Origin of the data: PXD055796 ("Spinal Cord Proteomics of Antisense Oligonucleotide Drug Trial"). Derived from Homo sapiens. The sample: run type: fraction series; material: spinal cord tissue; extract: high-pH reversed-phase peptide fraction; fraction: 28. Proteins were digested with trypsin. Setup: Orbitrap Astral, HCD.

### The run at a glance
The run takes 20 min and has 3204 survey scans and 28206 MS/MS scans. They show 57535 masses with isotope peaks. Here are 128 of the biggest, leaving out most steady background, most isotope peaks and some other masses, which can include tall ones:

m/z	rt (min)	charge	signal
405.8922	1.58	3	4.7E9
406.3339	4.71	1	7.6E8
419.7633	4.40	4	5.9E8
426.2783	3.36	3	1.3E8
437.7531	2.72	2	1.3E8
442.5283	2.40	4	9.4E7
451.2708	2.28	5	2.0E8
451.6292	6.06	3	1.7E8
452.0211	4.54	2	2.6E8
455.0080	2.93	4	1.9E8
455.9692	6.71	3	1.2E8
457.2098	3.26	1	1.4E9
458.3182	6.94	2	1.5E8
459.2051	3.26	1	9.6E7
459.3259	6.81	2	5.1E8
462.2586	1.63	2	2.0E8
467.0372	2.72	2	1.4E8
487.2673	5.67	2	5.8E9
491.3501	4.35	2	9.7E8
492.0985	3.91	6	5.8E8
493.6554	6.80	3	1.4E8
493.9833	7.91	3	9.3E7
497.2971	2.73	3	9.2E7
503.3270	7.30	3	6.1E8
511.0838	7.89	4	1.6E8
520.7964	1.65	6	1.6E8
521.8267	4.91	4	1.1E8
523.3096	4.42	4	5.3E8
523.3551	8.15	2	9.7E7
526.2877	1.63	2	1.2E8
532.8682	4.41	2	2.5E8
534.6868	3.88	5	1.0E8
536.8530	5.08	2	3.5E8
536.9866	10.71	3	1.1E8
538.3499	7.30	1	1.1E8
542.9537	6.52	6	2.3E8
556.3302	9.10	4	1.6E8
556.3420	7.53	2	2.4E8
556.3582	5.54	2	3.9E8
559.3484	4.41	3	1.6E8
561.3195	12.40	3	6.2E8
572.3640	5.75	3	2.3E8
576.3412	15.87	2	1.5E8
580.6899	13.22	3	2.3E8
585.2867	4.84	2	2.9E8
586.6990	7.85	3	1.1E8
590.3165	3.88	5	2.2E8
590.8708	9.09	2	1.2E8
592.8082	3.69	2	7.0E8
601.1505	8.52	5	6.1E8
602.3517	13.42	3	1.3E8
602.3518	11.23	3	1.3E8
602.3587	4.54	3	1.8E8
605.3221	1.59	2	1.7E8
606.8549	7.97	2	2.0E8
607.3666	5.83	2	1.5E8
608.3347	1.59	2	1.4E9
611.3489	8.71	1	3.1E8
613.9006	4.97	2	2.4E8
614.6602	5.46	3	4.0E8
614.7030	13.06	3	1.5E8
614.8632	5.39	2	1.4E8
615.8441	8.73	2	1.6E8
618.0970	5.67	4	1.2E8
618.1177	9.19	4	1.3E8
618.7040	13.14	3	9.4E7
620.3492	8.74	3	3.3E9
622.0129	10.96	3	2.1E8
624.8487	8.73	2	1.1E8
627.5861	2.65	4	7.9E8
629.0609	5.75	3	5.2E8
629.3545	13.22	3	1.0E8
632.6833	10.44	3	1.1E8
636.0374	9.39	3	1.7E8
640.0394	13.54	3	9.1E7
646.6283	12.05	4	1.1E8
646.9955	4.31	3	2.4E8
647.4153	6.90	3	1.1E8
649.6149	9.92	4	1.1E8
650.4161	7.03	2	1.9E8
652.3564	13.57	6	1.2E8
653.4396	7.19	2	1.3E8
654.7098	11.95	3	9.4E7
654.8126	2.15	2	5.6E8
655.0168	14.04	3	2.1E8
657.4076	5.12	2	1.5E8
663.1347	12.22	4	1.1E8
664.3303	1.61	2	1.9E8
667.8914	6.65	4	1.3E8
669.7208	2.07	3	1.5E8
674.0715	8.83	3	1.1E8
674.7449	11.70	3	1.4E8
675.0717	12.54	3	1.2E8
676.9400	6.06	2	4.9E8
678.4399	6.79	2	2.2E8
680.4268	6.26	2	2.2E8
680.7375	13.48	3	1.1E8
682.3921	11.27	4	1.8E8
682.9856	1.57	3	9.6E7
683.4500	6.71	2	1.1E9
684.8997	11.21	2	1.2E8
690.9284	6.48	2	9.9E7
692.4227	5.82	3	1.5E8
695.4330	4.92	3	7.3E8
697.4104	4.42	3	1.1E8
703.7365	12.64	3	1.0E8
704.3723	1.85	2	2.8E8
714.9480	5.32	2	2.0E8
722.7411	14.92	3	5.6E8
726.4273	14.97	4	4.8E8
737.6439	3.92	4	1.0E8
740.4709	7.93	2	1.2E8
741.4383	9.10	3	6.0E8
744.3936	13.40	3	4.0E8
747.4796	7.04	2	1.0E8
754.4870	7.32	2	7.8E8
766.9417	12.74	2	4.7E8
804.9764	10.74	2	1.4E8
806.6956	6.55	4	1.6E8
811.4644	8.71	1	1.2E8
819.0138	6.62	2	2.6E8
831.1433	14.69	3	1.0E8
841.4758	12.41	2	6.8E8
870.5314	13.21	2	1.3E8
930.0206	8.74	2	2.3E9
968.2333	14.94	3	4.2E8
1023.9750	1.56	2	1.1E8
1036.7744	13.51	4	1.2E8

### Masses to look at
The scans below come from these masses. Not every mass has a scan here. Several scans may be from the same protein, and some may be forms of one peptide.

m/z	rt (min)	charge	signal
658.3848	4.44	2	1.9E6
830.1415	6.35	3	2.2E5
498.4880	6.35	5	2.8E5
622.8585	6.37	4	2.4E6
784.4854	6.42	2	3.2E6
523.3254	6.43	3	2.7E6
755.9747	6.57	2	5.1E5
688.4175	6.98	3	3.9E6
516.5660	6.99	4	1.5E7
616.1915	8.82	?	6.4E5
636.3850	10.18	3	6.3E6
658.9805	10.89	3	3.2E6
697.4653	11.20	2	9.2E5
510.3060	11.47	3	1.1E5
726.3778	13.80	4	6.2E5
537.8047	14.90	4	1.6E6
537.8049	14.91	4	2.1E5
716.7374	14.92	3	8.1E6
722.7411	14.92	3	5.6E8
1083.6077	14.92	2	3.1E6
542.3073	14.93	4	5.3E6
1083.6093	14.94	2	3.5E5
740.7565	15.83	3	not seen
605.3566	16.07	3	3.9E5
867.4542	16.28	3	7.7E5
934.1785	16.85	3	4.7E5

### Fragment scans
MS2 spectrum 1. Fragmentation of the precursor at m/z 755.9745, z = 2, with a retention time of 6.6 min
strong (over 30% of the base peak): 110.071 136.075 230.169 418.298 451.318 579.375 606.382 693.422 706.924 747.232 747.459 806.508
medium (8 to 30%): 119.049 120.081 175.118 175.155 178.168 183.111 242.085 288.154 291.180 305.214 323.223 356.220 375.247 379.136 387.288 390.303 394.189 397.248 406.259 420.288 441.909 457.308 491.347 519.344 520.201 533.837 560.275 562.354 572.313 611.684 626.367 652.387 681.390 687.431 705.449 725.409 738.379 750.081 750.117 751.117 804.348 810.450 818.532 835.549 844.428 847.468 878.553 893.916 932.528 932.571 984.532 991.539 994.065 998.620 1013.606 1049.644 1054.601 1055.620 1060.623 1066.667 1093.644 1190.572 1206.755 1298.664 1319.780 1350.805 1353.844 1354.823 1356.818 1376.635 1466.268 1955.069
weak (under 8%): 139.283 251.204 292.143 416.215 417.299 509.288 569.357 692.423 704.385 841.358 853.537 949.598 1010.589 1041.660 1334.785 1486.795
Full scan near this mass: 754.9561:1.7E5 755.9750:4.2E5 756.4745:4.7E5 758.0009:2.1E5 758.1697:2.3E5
Plausible peptides:
* (+304.21)-LTSVINQK(+304.21) (99%)
From: L-lactate dehydrogenase B chain (LDHB, P07195)
Annotated peaks: {"288.154": "int(TSV)", "305.214": "whole tag", "390.303": "a1", "418.298": "b1", "451.318": "y1", "491.347": "a2", "519.344": "b2", "562.354": "y2-NH3", "579.375": "y2", "606.382": "b3", "687.431": "b4-H2O", "693.422": "y3", "705.449": "b4", "747.459": "precursor-NH3 2+", "806.508": "y4", "818.532": "b5", "932.571": "b6", "1060.623": "b7", "1093.644": "y7"}

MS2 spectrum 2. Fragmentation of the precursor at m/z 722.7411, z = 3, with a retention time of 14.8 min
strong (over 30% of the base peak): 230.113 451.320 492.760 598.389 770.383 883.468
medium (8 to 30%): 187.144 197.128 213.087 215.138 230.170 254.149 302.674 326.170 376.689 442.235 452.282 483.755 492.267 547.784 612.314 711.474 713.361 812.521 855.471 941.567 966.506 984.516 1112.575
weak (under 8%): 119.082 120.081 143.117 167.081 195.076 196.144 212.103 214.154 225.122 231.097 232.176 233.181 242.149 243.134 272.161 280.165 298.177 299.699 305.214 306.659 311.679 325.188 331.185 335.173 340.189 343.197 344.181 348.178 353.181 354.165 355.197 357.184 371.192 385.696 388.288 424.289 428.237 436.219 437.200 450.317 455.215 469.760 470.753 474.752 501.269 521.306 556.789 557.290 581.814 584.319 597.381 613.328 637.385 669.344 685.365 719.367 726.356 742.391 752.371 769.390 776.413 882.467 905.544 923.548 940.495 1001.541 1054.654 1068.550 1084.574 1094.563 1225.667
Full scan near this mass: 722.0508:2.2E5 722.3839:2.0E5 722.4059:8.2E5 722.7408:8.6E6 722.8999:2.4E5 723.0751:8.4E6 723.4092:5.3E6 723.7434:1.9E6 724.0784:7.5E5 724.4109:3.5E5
Plausible peptides:
* (+304.21)-FC(+57.02)TGLTQIETLFK(+304.21) (99%)
From: Creatine kinase B-type (CKB, P12277)
Annotated peaks: {"120.081": "F immonium", "187.144": "int(LT-CO)", "197.128": "int(LT-H2O)", "212.103": "int(TQ-H2O)", "213.087": "int(ET-H2O)", "214.154": "int(QI-CO)", "215.138": "int(LT)", "225.122": "int(IE-H2O)", "230.113": "int(TQ)", "231.097": "int(ET)", "242.149": "int(QI)", "243.134": "int(IE)", "254.149": "int(TGL-H2O)", "272.161": "int(TGL)", "299.699": "y2 2+", "305.214": "whole tag", "325.188": "int(LTQ-H2O)", "326.170": "int(IET-H2O)", "343.197": "int(LTQ)", "344.181": "int(IET)", "353.181": "int(QIE-H2O)", "371.192": "int(QIE)", "424.289": "a1", "451.320": "y1", "452.282": "b1", "584.319": "a2", "598.389": "y2", "612.314": "b2", "685.365": "a3", "711.474": "y3", "713.361": "b3", "742.391": "a4", "752.371": "b4-H2O", "770.383": "b4", "812.521": "y4", "855.471": "a5", "883.468": "b5", "923.548": "y5-H2O", "941.567": "y5", "966.506": "b6-H2O", "984.516": "b6", "1054.654": "y6", "1084.574": "a7", "1094.563": "b7-H2O", "1112.575": "b7", "1225.667": "b8"}

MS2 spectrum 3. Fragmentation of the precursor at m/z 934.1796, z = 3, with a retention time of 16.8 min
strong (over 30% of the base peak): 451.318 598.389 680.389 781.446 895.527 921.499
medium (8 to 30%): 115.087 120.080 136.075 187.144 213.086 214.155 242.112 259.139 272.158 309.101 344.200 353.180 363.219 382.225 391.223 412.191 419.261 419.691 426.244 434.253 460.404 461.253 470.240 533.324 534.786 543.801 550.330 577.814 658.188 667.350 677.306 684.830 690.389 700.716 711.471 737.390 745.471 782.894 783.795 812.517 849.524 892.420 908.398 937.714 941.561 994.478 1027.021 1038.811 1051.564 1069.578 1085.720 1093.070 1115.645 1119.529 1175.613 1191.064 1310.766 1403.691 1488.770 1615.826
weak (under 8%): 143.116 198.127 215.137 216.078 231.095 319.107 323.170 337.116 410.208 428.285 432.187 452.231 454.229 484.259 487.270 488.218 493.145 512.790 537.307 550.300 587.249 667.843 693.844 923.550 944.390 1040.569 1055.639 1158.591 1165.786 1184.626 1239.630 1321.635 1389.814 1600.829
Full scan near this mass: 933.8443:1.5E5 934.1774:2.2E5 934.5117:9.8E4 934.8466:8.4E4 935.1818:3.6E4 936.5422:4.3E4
Plausible peptides:
* (+304.21)-EVFTRFC(+57.02)TGLTQ(+0.98)IETLFK(+304.21) via the M+1 peak (80%)
* (+304.21)-EVFTRFC(+57.02)TGLTQIETLFK(+304.21) via the M+2 peak (10%)
The 1 Da shift has two readings: isotope or deamidation.
From: Creatine kinase B-type (CKB, P12277)
Annotated peaks for the first candidate: {"120.080": "F immonium", "272.158": "int(TGL)", "319.107": "int(C(+57.02)TG)", "432.187": "int(C(+57.02)TGL)", "434.253": "b1", "451.318": "y1", "533.324": "b2", "598.389": "y2", "680.389": "b3", "711.471": "y3", "781.446": "b4", "812.517": "y4", "923.550": "y5-H2O", "941.561": "y5", "1051.564": "y15-H2O 2+", "1093.070": "b16-NH3 2+"}

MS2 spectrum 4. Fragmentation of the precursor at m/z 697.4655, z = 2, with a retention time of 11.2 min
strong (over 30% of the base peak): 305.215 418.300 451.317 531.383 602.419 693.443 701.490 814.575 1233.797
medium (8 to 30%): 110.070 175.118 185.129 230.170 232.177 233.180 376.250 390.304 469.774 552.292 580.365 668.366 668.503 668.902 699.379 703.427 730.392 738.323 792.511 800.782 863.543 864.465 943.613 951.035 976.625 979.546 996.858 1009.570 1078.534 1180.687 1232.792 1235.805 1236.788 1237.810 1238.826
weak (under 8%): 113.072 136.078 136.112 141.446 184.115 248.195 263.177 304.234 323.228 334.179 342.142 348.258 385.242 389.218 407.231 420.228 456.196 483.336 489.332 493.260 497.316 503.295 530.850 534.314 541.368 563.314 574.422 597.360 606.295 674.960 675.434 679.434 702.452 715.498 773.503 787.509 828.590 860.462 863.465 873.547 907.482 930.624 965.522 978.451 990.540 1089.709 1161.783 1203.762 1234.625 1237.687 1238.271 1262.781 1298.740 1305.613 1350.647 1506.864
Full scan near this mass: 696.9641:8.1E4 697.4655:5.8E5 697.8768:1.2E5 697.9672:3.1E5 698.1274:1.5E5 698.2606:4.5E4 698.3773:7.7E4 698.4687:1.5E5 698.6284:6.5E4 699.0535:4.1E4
Plausible peptides:
* (+304.21)-LIAVLEK(+304.21) (50%)
* (+304.21)-LLAVLEK(+304.21) (50%)
Leucine and isoleucine cannot be told apart here.
From: Tax1-binding protein 1 (TAX1BP1, Q86VP1) (or a close relative)
Annotated peaks for the first candidate: {"185.129": "int(IA)", "305.215": "whole tag", "390.304": "a1", "418.300": "b1", "451.317": "y1", "531.383": "b2", "574.422": "a3", "580.365": "y2", "602.419": "b3", "675.434": "y3-H2O", "693.443": "y3", "701.490": "b4", "792.511": "y4", "814.575": "b5", "863.543": "y5", "943.613": "b6", "976.625": "y6"}

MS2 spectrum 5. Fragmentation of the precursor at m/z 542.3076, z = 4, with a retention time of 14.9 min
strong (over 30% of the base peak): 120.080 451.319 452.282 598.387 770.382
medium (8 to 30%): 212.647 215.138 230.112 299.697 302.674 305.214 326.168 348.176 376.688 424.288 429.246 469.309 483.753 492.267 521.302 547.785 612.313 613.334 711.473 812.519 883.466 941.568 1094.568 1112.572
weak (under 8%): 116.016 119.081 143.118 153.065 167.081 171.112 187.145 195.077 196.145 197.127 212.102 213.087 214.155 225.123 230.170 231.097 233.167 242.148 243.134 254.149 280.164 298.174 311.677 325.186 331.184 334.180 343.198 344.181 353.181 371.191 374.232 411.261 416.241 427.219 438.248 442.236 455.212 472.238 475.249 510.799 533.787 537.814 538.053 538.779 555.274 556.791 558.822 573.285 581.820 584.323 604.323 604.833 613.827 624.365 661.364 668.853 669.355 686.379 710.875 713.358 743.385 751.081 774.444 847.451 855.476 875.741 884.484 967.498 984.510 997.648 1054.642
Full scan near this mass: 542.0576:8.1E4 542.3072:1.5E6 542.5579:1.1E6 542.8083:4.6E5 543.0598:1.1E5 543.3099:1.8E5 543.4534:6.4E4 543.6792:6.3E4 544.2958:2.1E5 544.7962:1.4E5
Same neutral mass as scan 2, in a different charge state and at about the same time. The peaks in common include scan 2's b7, y1, y2, y2 2+, y3, y4, y5 and y6.
Plausible peptides:
* (+304.21)-FC(+57.02)TGLTQIETLFK(+304.21) (99%)
From: Creatine kinase B-type (CKB, P12277)
Annotated peaks: {"120.080": "F immonium", "143.118": "int(GL-CO)", "171.112": "int(GL)", "187.145": "int(LT-CO)", "197.127": "int(LT-H2O)", "212.102": "int(TQ-H2O)", "213.087": "int(ET-H2O)", "214.155": "int(QI-CO)", "215.138": "int(LT)", "225.123": "int(IE-H2O)", "230.112": "int(TQ)", "231.097": "int(ET)", "242.148": "int(QI)", "243.134": "int(IE)", "299.697": "y2 2+", "305.214": "whole tag", "325.186": "int(LTQ-H2O)", "326.168": "int(IET-H2O)", "343.198": "int(LTQ)", "344.181": "int(IET)", "353.181": "int(QIE-H2O)", "371.191": "int(QIE)", "424.288": "a1", "451.319": "y1", "452.282": "b1", "472.238": "int(TQIE)", "538.053": "precursor-NH3 4+", "584.323": "a2", "598.387": "y2", "612.313": "b2", "711.473": "y3", "713.358": "b3", "770.382": "b4", "812.519": "y4", "855.476": "a5", "883.466": "b5", "941.568": "y5", "984.510": "b6", "1054.642": "y6", "1094.568": "b7-H2O", "1112.572": "b7"}

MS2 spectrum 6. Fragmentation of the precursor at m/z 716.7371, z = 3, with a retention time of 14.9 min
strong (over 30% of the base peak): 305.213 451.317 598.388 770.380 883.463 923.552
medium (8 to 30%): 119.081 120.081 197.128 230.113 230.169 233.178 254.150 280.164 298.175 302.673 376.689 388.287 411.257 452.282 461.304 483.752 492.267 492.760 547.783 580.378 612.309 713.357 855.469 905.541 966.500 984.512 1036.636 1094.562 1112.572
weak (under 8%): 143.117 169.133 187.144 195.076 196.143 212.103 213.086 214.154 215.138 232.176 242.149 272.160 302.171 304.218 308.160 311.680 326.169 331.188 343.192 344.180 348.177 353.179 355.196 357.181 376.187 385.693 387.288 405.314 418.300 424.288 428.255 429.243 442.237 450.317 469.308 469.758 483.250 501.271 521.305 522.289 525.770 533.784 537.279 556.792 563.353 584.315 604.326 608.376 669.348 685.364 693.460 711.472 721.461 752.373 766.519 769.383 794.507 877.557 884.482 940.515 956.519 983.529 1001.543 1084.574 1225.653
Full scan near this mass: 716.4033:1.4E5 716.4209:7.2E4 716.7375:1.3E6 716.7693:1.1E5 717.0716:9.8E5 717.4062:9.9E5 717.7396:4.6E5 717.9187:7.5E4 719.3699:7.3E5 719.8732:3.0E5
Compared with scan 5, the neutral mass is about 18.01 Da lighter. Shared peaks include scan 5's b3, b4, b5, b6, b7, y1, y2 and y3. Moved by the same mass: scan 5's y4 to 794.507, y5 to 923.552, y6 to 1036.636.
Plausible peptides:
* (+304.21)-FC(+57.02)TGLTQIET(-18.01)LFK(+304.21) (85%)
* another sequence or form (15%)
From: Creatine kinase B-type (CKB, P12277)
Annotated peaks: {"120.081": "F immonium", "169.133": "int(T(-18.01)L-CO)", "187.144": "int(LT-CO)", "195.076": "int(ET(-18.01)-H2O)", "197.128": "int(T(-18.01)L)", "212.103": "int(TQ-H2O)", "213.086": "int(ET(-18.01))", "214.154": "int(QI-CO)", "215.138": "int(LT)", "230.113": "int(TQ)", "242.149": "int(QI)", "254.150": "int(TGL-H2O)", "272.160": "int(TGL)", "305.213": "whole tag", "308.160": "int(IET(-18.01)-H2O)", "326.169": "int(IET(-18.01))", "424.288": "a1", "451.317": "y1", "452.282": "b1", "580.378": "y2-H2O", "584.315": "a2", "598.388": "y2", "612.309": "b2", "685.364": "a3", "693.460": "y3-H2O", "711.472": "y3", "713.357": "b3", "752.373": "b4-H2O", "770.380": "b4", "794.507": "y4", "855.469": "a5", "883.463": "b5", "905.541": "y5-H2O", "923.552": "y5", "956.519": "a6", "966.500": "b6-H2O", "984.512": "b6", "1036.636": "y6", "1084.574": "a7", "1094.562": "b7-H2O", "1112.572": "b7", "1225.653": "b8"}

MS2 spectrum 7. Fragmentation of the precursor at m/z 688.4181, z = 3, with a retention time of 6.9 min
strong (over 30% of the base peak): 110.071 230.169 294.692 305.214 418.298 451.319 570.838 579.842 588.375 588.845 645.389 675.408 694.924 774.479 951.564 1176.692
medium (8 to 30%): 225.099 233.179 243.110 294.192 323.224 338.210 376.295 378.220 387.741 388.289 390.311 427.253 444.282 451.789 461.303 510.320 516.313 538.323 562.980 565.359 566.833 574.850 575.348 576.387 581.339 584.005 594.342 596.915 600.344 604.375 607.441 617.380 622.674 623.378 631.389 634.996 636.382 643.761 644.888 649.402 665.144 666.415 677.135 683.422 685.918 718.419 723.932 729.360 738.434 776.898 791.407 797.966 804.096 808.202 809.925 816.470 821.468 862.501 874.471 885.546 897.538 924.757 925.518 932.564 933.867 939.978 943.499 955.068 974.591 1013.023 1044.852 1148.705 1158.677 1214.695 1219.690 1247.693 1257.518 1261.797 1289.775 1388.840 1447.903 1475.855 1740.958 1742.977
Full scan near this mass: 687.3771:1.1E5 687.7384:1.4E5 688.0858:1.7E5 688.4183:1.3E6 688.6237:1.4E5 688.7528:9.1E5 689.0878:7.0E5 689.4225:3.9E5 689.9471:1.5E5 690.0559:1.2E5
Plausible peptides:
* (+304.21)-RLESIATTLVSHK(+304.21) (98%)
From: Rabankyrin-5 (ANKFY1, Q9P2R3)
Annotated peaks: {"110.071": "H immonium", "225.099": "int(SH)", "294.692": "y2 2+", "305.214": "whole tag", "338.210": "y3 2+", "387.741": "y4 2+", "444.282": "y5 2+", "451.319": "y1", "538.323": "b7 2+", "579.842": "b8-H2O 2+", "588.375": "y2", "588.845": "b8 2+", "636.382": "b9-H2O 2+", "645.389": "b9 2+", "675.408": "y3", "685.918": "b10-H2O 2+", "694.924": "b10 2+", "738.434": "b11 2+", "774.479": "y4", "797.966": "b12-H2O 2+", "885.546": "b5-H2O", "974.591": "b6", "1158.677": "b8-H2O", "1176.692": "b8", "1289.775": "b9", "1388.840": "b10", "1475.855": "b11"}

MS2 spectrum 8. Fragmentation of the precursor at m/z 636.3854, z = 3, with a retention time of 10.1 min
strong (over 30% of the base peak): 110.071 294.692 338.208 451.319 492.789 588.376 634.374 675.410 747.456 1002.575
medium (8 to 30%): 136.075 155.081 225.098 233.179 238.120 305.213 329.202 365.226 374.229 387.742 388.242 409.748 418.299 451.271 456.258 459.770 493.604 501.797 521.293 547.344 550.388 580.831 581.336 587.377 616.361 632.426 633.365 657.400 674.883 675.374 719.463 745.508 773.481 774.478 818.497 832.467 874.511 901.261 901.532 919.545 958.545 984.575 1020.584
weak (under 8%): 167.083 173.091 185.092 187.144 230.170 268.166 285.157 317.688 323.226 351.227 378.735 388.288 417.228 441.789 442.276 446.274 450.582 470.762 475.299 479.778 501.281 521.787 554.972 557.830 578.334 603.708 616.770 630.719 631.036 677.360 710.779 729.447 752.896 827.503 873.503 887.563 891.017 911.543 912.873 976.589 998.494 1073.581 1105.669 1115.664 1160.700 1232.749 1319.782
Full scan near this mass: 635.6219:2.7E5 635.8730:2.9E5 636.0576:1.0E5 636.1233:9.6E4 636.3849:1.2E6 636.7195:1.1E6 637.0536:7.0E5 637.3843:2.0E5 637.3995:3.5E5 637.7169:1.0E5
Compared with scan 7, this peptide measures about 156.10 Da lighter. Shared peaks include that scan's y1, y2, y2 2+, y3, y3 2+, y4 and y4 2+. Moved by the same mass: that scan's b6 to 818.497 (b5 here), b8 to 1020.584 (b7 here), b10 to 1232.749 (b9 here), b11 to 1319.782 (b10 here).
Plausible peptides:
* (+304.21)-LESIATTLVSHK(+304.21) (99%)
From: Rabankyrin-5 (ANKFY1, Q9P2R3)
Annotated peaks: {"110.071": "H immonium", "155.081": "int(AT-H2O)", "173.091": "int(AT)", "225.098": "int(SH)", "294.692": "y2 2+", "305.213": "whole tag", "329.202": "y3-H2O 2+", "338.208": "y3 2+", "378.735": "y4-H2O 2+", "387.742": "y4 2+", "418.299": "b1", "451.319": "y1", "547.344": "b2", "588.376": "y2", "616.361": "b3-H2O", "630.719": "precursor-NH3 3+", "634.374": "b3", "657.400": "y3-H2O", "675.410": "y3", "719.463": "a4", "729.447": "b4-H2O", "747.456": "b4", "774.478": "y4", "818.497": "b5", "887.563": "y5", "901.532": "b6-H2O", "919.545": "b6", "1002.575": "b7-H2O", "1020.584": "b7", "1115.664": "b8-H2O", "1160.700": "y8", "1232.749": "b9", "1319.782": "b10"}

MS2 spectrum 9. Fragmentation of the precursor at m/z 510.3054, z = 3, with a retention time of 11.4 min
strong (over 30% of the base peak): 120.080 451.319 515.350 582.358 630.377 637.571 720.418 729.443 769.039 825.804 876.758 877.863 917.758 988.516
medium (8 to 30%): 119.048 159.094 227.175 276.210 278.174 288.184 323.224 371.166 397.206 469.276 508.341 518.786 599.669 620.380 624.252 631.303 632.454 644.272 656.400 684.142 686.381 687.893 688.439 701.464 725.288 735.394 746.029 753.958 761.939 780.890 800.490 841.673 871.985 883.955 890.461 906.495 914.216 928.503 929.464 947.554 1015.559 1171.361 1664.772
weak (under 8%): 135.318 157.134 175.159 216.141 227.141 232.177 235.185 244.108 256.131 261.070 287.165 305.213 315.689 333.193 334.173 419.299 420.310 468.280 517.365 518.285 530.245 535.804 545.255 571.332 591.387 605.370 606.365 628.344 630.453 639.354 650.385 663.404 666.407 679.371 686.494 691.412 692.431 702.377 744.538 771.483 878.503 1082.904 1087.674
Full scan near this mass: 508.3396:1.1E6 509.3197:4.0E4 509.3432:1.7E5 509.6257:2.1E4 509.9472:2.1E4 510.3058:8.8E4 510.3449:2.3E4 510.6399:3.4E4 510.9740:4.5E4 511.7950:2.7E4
Plausible peptides:
* (+304.21)-PLDVAFMK(+304.21) (99%)
From: Septin-2 (SEPTIN2, Q15019)
Annotated peaks: {"120.080": "F immonium", "305.213": "whole tag", "451.319": "y1", "515.350": "b2", "582.358": "y2", "630.377": "b3", "729.443": "b4", "947.554": "b6"}

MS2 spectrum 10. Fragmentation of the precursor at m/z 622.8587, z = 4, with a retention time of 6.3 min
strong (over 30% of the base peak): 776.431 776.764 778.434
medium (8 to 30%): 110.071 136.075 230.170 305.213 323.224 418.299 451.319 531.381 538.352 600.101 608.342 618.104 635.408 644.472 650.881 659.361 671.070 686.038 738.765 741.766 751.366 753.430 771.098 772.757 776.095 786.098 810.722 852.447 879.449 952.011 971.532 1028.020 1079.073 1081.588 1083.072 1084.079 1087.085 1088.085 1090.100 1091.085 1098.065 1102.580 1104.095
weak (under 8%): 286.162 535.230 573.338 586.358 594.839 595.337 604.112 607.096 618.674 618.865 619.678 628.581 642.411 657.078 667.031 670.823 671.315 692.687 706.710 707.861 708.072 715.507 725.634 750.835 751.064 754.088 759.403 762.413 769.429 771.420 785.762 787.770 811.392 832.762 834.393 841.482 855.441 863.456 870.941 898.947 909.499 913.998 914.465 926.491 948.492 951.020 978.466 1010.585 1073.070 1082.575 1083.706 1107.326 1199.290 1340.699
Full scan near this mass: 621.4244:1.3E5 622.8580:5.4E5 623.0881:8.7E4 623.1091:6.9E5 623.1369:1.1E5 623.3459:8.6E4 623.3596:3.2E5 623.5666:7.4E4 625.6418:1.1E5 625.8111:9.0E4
Plausible peptides:
* (+304.21)-LILAANRDEFYSRPSK(+304.21) (90%)
From: Transport and Golgi organization protein 2 homolog (TANGO2, Q6ICL3)
Annotated peaks: {"136.075": "Y immonium", "305.213": "whole tag", "418.299": "b1", "451.319": "y1", "531.381": "b2", "538.352": "y2", "586.358": "b8 2+", "594.839": "y7 2+", "595.337": "y7 2+ M+1", "618.674": "b13 3+", "635.408": "y3", "644.472": "b3", "650.881": "b9 2+", "659.361": "y8 2+", "707.861": "y9-H2O 2+", "715.507": "b4", "914.465": "y13-NH3 2+"}

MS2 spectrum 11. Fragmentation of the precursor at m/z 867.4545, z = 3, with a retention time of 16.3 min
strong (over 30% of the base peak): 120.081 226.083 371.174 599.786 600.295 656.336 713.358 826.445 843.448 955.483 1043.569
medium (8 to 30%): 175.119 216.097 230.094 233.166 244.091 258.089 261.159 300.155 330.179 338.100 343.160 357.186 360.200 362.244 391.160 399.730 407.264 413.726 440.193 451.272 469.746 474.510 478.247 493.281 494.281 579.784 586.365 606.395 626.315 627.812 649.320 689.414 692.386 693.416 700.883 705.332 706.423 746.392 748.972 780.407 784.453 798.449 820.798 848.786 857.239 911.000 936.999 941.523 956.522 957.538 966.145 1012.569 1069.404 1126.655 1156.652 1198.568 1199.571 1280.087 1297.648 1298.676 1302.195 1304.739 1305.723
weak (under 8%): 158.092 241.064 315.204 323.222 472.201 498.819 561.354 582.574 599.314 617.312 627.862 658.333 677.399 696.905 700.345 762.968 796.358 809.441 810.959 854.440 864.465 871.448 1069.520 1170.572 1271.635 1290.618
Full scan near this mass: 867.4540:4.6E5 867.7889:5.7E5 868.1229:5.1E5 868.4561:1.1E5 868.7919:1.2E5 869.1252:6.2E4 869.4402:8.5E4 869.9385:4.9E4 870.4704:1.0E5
Plausible peptides:
* (+304.21)-GMYGIENEVFLSLPC(+57.02)ILNAR (99%)
From: L-lactate dehydrogenase B chain (LDHB, P07195)
Annotated peaks: {"120.081": "F immonium", "158.092": "y1-NH3", "175.119": "y1", "300.155": "int(GIE)", "343.160": "int(NEV)", "360.200": "y3", "371.174": "int(LPC(+57.02))", "472.201": "int(ENEV)", "493.281": "b2", "586.365": "y5", "656.336": "b3", "713.358": "b4", "746.392": "y6", "798.449": "a5", "826.445": "b5", "843.448": "y7", "955.483": "b6", "956.522": "y8", "1043.569": "y9", "1069.520": "b7", "1156.652": "y10", "1170.572": "a8", "1198.568": "b8", "1297.648": "b9"}

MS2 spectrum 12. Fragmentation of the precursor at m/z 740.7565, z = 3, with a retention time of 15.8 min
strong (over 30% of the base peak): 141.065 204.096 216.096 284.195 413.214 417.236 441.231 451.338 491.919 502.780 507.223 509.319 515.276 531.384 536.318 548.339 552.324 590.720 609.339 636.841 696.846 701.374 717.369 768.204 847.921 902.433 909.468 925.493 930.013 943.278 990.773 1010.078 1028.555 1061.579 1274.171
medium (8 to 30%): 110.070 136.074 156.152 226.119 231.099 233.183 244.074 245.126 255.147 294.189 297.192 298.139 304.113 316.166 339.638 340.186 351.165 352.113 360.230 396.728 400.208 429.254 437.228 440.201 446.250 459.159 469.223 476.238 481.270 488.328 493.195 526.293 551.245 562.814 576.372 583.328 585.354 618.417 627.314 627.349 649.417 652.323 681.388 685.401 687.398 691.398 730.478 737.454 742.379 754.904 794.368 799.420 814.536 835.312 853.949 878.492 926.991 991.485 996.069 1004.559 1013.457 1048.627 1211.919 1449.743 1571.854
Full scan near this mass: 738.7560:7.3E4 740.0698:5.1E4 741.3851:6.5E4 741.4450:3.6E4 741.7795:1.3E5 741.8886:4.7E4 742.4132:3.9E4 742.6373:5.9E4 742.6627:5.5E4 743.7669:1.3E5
Plausible peptides: no peptide assigned

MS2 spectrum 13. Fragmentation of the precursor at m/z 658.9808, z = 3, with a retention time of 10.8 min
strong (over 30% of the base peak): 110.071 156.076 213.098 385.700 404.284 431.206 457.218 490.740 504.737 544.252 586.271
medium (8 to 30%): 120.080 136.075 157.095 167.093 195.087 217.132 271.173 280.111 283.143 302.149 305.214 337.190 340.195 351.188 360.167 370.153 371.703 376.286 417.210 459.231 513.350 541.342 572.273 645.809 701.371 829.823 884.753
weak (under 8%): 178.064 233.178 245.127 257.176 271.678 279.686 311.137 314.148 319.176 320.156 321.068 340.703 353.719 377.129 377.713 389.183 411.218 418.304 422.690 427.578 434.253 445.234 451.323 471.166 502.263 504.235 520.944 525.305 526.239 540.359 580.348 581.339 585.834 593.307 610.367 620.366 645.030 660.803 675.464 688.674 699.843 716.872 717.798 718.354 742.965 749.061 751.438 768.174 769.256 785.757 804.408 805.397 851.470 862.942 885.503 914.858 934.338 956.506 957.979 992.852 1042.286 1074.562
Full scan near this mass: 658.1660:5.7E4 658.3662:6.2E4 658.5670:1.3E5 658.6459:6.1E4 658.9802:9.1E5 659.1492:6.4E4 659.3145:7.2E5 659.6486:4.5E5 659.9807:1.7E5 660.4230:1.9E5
Plausible peptides:
* (+304.21)-VHC(+57.02)C(+57.02)FYFISPFGH (99%)
From: Septin-2 (SEPTIN2, Q15019)
Annotated peaks: {"110.071": "H immonium", "120.080": "F immonium", "136.075": "Y immonium", "156.076": "y1", "195.087": "y2-H2O", "213.098": "y2", "217.132": "int(PF-CO)", "245.127": "int(PF)", "271.173": "b2 2+", "283.143": "int(FY-CO)", "302.149": "int(PFG)", "305.214": "whole tag", "311.137": "int(FY)", "321.068": "int(C(+57.02)C(+57.02))", "351.188": "b3 2+", "360.167": "y3", "376.286": "a1", "389.183": "int(SPFG)", "404.284": "b1", "431.206": "b4 2+", "457.218": "y4", "471.166": "int(C(+57.02)FY)", "504.737": "b5 2+", "513.350": "a2", "526.239": "y5-H2O", "541.342": "b2", "544.252": "y5", "586.271": "b6 2+", "701.371": "b3", "717.798": "y11 2+", "804.408": "y7"}

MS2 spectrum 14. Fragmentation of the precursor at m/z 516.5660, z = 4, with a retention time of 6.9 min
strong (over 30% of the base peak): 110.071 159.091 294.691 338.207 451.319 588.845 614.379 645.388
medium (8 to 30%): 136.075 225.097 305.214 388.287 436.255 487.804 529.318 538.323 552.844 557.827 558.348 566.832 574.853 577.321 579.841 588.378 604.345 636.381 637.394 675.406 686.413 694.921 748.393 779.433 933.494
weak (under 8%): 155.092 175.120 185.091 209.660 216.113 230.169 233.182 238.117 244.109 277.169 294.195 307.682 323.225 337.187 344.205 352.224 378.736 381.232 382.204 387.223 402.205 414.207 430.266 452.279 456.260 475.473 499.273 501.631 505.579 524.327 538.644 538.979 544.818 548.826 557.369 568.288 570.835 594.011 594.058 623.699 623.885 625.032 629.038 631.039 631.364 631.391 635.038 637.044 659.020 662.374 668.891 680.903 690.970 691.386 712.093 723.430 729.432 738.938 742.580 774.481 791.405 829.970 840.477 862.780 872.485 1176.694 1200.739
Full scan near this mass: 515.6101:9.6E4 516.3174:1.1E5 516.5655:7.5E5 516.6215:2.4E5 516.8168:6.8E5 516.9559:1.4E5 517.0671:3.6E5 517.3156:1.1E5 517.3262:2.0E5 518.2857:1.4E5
The same neutral mass as scan 7, in a different charge state and at about the same time. Recurring here: scan 7's b9 2+, b10 2+, y1, y2, y2 2+, y3, y3 2+ and y4.
Plausible peptides:
* (+304.21)-RLESIATTLVSHK(+304.21) (99%)
From: Rabankyrin-5 (ANKFY1, Q9P2R3)
Annotated peaks: {"110.071": "H immonium", "225.097": "int(SH)", "294.691": "y2 2+", "305.214": "whole tag", "338.207": "y3 2+", "352.224": "b3 2+", "378.736": "y4-H2O 2+", "387.223": "b4-NH3 2+", "451.319": "y1", "452.279": "b5 2+", "487.804": "b6 2+", "529.318": "b7-H2O 2+", "538.323": "b7 2+", "557.369": "b2-NH3", "579.841": "b8-H2O 2+", "588.378": "y2", "588.845": "b8 2+", "636.381": "b9-H2O 2+", "637.394": "y9 2+", "645.388": "b9 2+", "675.406": "y3", "680.903": "y10 2+", "686.413": "b3-NH3", "694.921": "b10 2+", "729.432": "b11-H2O 2+", "774.481": "y4", "1176.694": "b8"}

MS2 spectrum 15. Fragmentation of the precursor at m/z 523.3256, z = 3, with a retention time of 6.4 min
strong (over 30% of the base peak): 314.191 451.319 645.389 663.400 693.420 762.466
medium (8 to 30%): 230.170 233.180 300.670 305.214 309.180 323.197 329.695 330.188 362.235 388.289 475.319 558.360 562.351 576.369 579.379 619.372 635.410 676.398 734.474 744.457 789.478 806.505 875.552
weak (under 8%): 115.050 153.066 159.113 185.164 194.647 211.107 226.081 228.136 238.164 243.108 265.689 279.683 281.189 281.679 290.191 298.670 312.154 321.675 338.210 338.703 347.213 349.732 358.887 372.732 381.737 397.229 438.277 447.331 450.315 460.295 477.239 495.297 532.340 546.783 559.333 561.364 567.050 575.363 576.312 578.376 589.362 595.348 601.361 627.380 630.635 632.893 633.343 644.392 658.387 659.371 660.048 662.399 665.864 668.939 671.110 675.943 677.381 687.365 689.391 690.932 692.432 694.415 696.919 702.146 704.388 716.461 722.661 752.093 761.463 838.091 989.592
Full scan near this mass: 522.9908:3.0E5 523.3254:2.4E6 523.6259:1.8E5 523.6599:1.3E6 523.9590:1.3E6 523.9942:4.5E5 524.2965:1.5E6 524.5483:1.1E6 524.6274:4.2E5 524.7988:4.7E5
Relative to scan 1, this peptide measures about 57.02 Da heavier. Shared peaks include that scan's y1, y2, y3 and y4. Moved by the same mass: that scan's b1 to 475.319 (b2 here), b2 to 576.369 (b3 here), b3 to 663.400 (b4 here), b4 to 762.466 (b5 here), b5 to 875.552 (b6 here).
Plausible peptides:
* (+304.21)-GLTSVINQK(+304.21) (99%)
From: L-lactate dehydrogenase B chain (LDHB, P07195)
Annotated peaks: {"228.136": "int(IN)", "243.108": "int(NQ)", "281.679": "y2-NH3 2+", "290.191": "y2 2+", "305.214": "whole tag", "338.703": "y3-NH3 2+", "347.213": "y3 2+", "362.235": "b1", "451.319": "y1", "475.319": "b2", "558.360": "b3-H2O", "561.364": "y2-H2O", "562.351": "y2-NH3", "576.369": "b3", "579.379": "y2", "645.389": "b4-H2O", "663.400": "b4", "676.398": "y3-NH3", "693.420": "y3", "734.474": "a5", "744.457": "b5-H2O", "762.466": "b5", "789.478": "y4-NH3", "806.505": "y4", "875.552": "b6", "989.592": "b7"}

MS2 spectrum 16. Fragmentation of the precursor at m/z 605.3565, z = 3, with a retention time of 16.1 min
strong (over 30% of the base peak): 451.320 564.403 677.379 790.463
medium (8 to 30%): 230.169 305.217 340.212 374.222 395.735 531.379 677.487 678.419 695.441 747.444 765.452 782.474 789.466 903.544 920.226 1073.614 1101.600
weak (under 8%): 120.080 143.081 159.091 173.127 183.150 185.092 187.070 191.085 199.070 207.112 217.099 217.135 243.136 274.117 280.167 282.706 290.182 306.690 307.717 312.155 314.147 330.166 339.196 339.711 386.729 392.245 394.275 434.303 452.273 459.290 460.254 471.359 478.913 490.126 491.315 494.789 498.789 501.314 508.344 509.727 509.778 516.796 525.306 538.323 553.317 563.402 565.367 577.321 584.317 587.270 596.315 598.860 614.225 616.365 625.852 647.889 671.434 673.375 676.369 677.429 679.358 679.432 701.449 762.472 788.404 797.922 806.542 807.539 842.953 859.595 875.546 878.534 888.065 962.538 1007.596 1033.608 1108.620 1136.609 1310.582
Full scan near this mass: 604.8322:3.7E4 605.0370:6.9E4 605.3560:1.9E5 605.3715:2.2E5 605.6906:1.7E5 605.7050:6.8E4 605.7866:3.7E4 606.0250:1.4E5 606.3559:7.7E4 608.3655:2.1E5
Plausible peptides:
* (+304.21)-SVADLIESMLK(+304.21) (99%)
From: L-lactate dehydrogenase B chain (LDHB, P07195)
Annotated peaks: {"187.070": "int(AD)", "282.706": "y2 2+", "305.217": "whole tag", "312.155": "int(IES-H2O)", "330.166": "int(IES)", "339.711": "y3-NH3 2+", "392.245": "b1", "451.320": "y1", "491.315": "b2", "564.403": "y2", "677.379": "b4", "677.429": "y3-H2O", "678.419": "y3-NH3", "695.441": "y3", "762.472": "a5", "765.452": "y4-NH3", "782.474": "y4", "790.463": "b5", "875.546": "a6", "903.544": "b6", "1101.600": "b8-H2O"}

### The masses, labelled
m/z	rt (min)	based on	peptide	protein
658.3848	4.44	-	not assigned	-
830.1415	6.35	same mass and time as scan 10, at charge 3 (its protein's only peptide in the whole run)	(+304.21)-LILAANRDEFYSRPSK(+304.21)	TANGO2 (rests on one peptide)
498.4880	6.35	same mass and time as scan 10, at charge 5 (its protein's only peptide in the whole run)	(+304.21)-LILAANRDEFYSRPSK(+304.21)	TANGO2 (rests on one peptide)
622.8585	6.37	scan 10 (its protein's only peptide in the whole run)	(+304.21)-LILAANRDEFYSRPSK(+304.21)	TANGO2 (rests on one peptide)
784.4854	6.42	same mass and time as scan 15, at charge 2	(+304.21)-GLTSVINQK(+304.21)	LDHB
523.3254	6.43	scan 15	(+304.21)-GLTSVINQK(+304.21)	LDHB
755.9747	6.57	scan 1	(+304.21)-LTSVINQK(+304.21)	LDHB
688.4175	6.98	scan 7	(+304.21)-RLESIATTLVSHK(+304.21)	ANKFY1
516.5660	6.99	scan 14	(+304.21)-RLESIATTLVSHK(+304.21)	ANKFY1
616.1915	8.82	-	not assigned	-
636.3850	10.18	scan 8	(+304.21)-LESIATTLVSHK(+304.21)	ANKFY1
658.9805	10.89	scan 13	(+304.21)-VHC(+57.02)C(+57.02)FYFISPFGH	SEPTIN2
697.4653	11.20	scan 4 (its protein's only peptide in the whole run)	(+304.21)-LIAVLEK(+304.21) (I or L uncertain)	TAX1BP1 (or a close relative) (rests on one peptide)
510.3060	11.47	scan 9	(+304.21)-PLDVAFMK(+304.21)	SEPTIN2
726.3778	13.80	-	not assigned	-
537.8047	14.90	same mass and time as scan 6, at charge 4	(+304.21)-FC(+57.02)TGLTQIET(-18.01)LFK(+304.21)	CKB
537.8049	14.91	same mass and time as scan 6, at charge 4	(+304.21)-FC(+57.02)TGLTQIET(-18.01)LFK(+304.21)	CKB
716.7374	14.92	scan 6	(+304.21)-FC(+57.02)TGLTQIET(-18.01)LFK(+304.21)	CKB
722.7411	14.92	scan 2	(+304.21)-FC(+57.02)TGLTQIETLFK(+304.21)	CKB
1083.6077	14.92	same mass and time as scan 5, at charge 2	(+304.21)-FC(+57.02)TGLTQIETLFK(+304.21)	CKB
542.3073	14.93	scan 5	(+304.21)-FC(+57.02)TGLTQIETLFK(+304.21)	CKB
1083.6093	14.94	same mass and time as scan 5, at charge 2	(+304.21)-FC(+57.02)TGLTQIETLFK(+304.21)	CKB
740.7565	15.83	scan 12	not assigned	-
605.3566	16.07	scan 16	(+304.21)-SVADLIESMLK(+304.21)	LDHB
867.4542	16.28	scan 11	(+304.21)-GMYGIENEVFLSLPC(+57.02)ILNAR	LDHB
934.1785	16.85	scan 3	(+304.21)-EVFTRFC(+57.02)TGLTQ(+0.98)IETLFK(+304.21) via the M+1 peak (uncertain)	CKB

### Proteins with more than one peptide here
- Scans 1, 11, 15 and 16: 4 peptides of L-lactate dehydrogenase B chain (LDHB, P07195). These scans cover residues 256-266 and 280-308 of its 334 residues.
- Scans 2, 3, 5 and 6: 2 peptides of Creatine kinase B-type (CKB, P12277). These scans cover residues 248-265 of its 381 residues.
- Scans 7, 8 and 14: 2 peptides of Rabankyrin-5 (ANKFY1, Q9P2R3). These scans cover residues 267-279 of its 1169 residues.
- Scans 9 and 13: 2 peptides of Septin-2 (SEPTIN2, Q15019). These scans cover residues 146-158 and 162-169 of its 361 residues.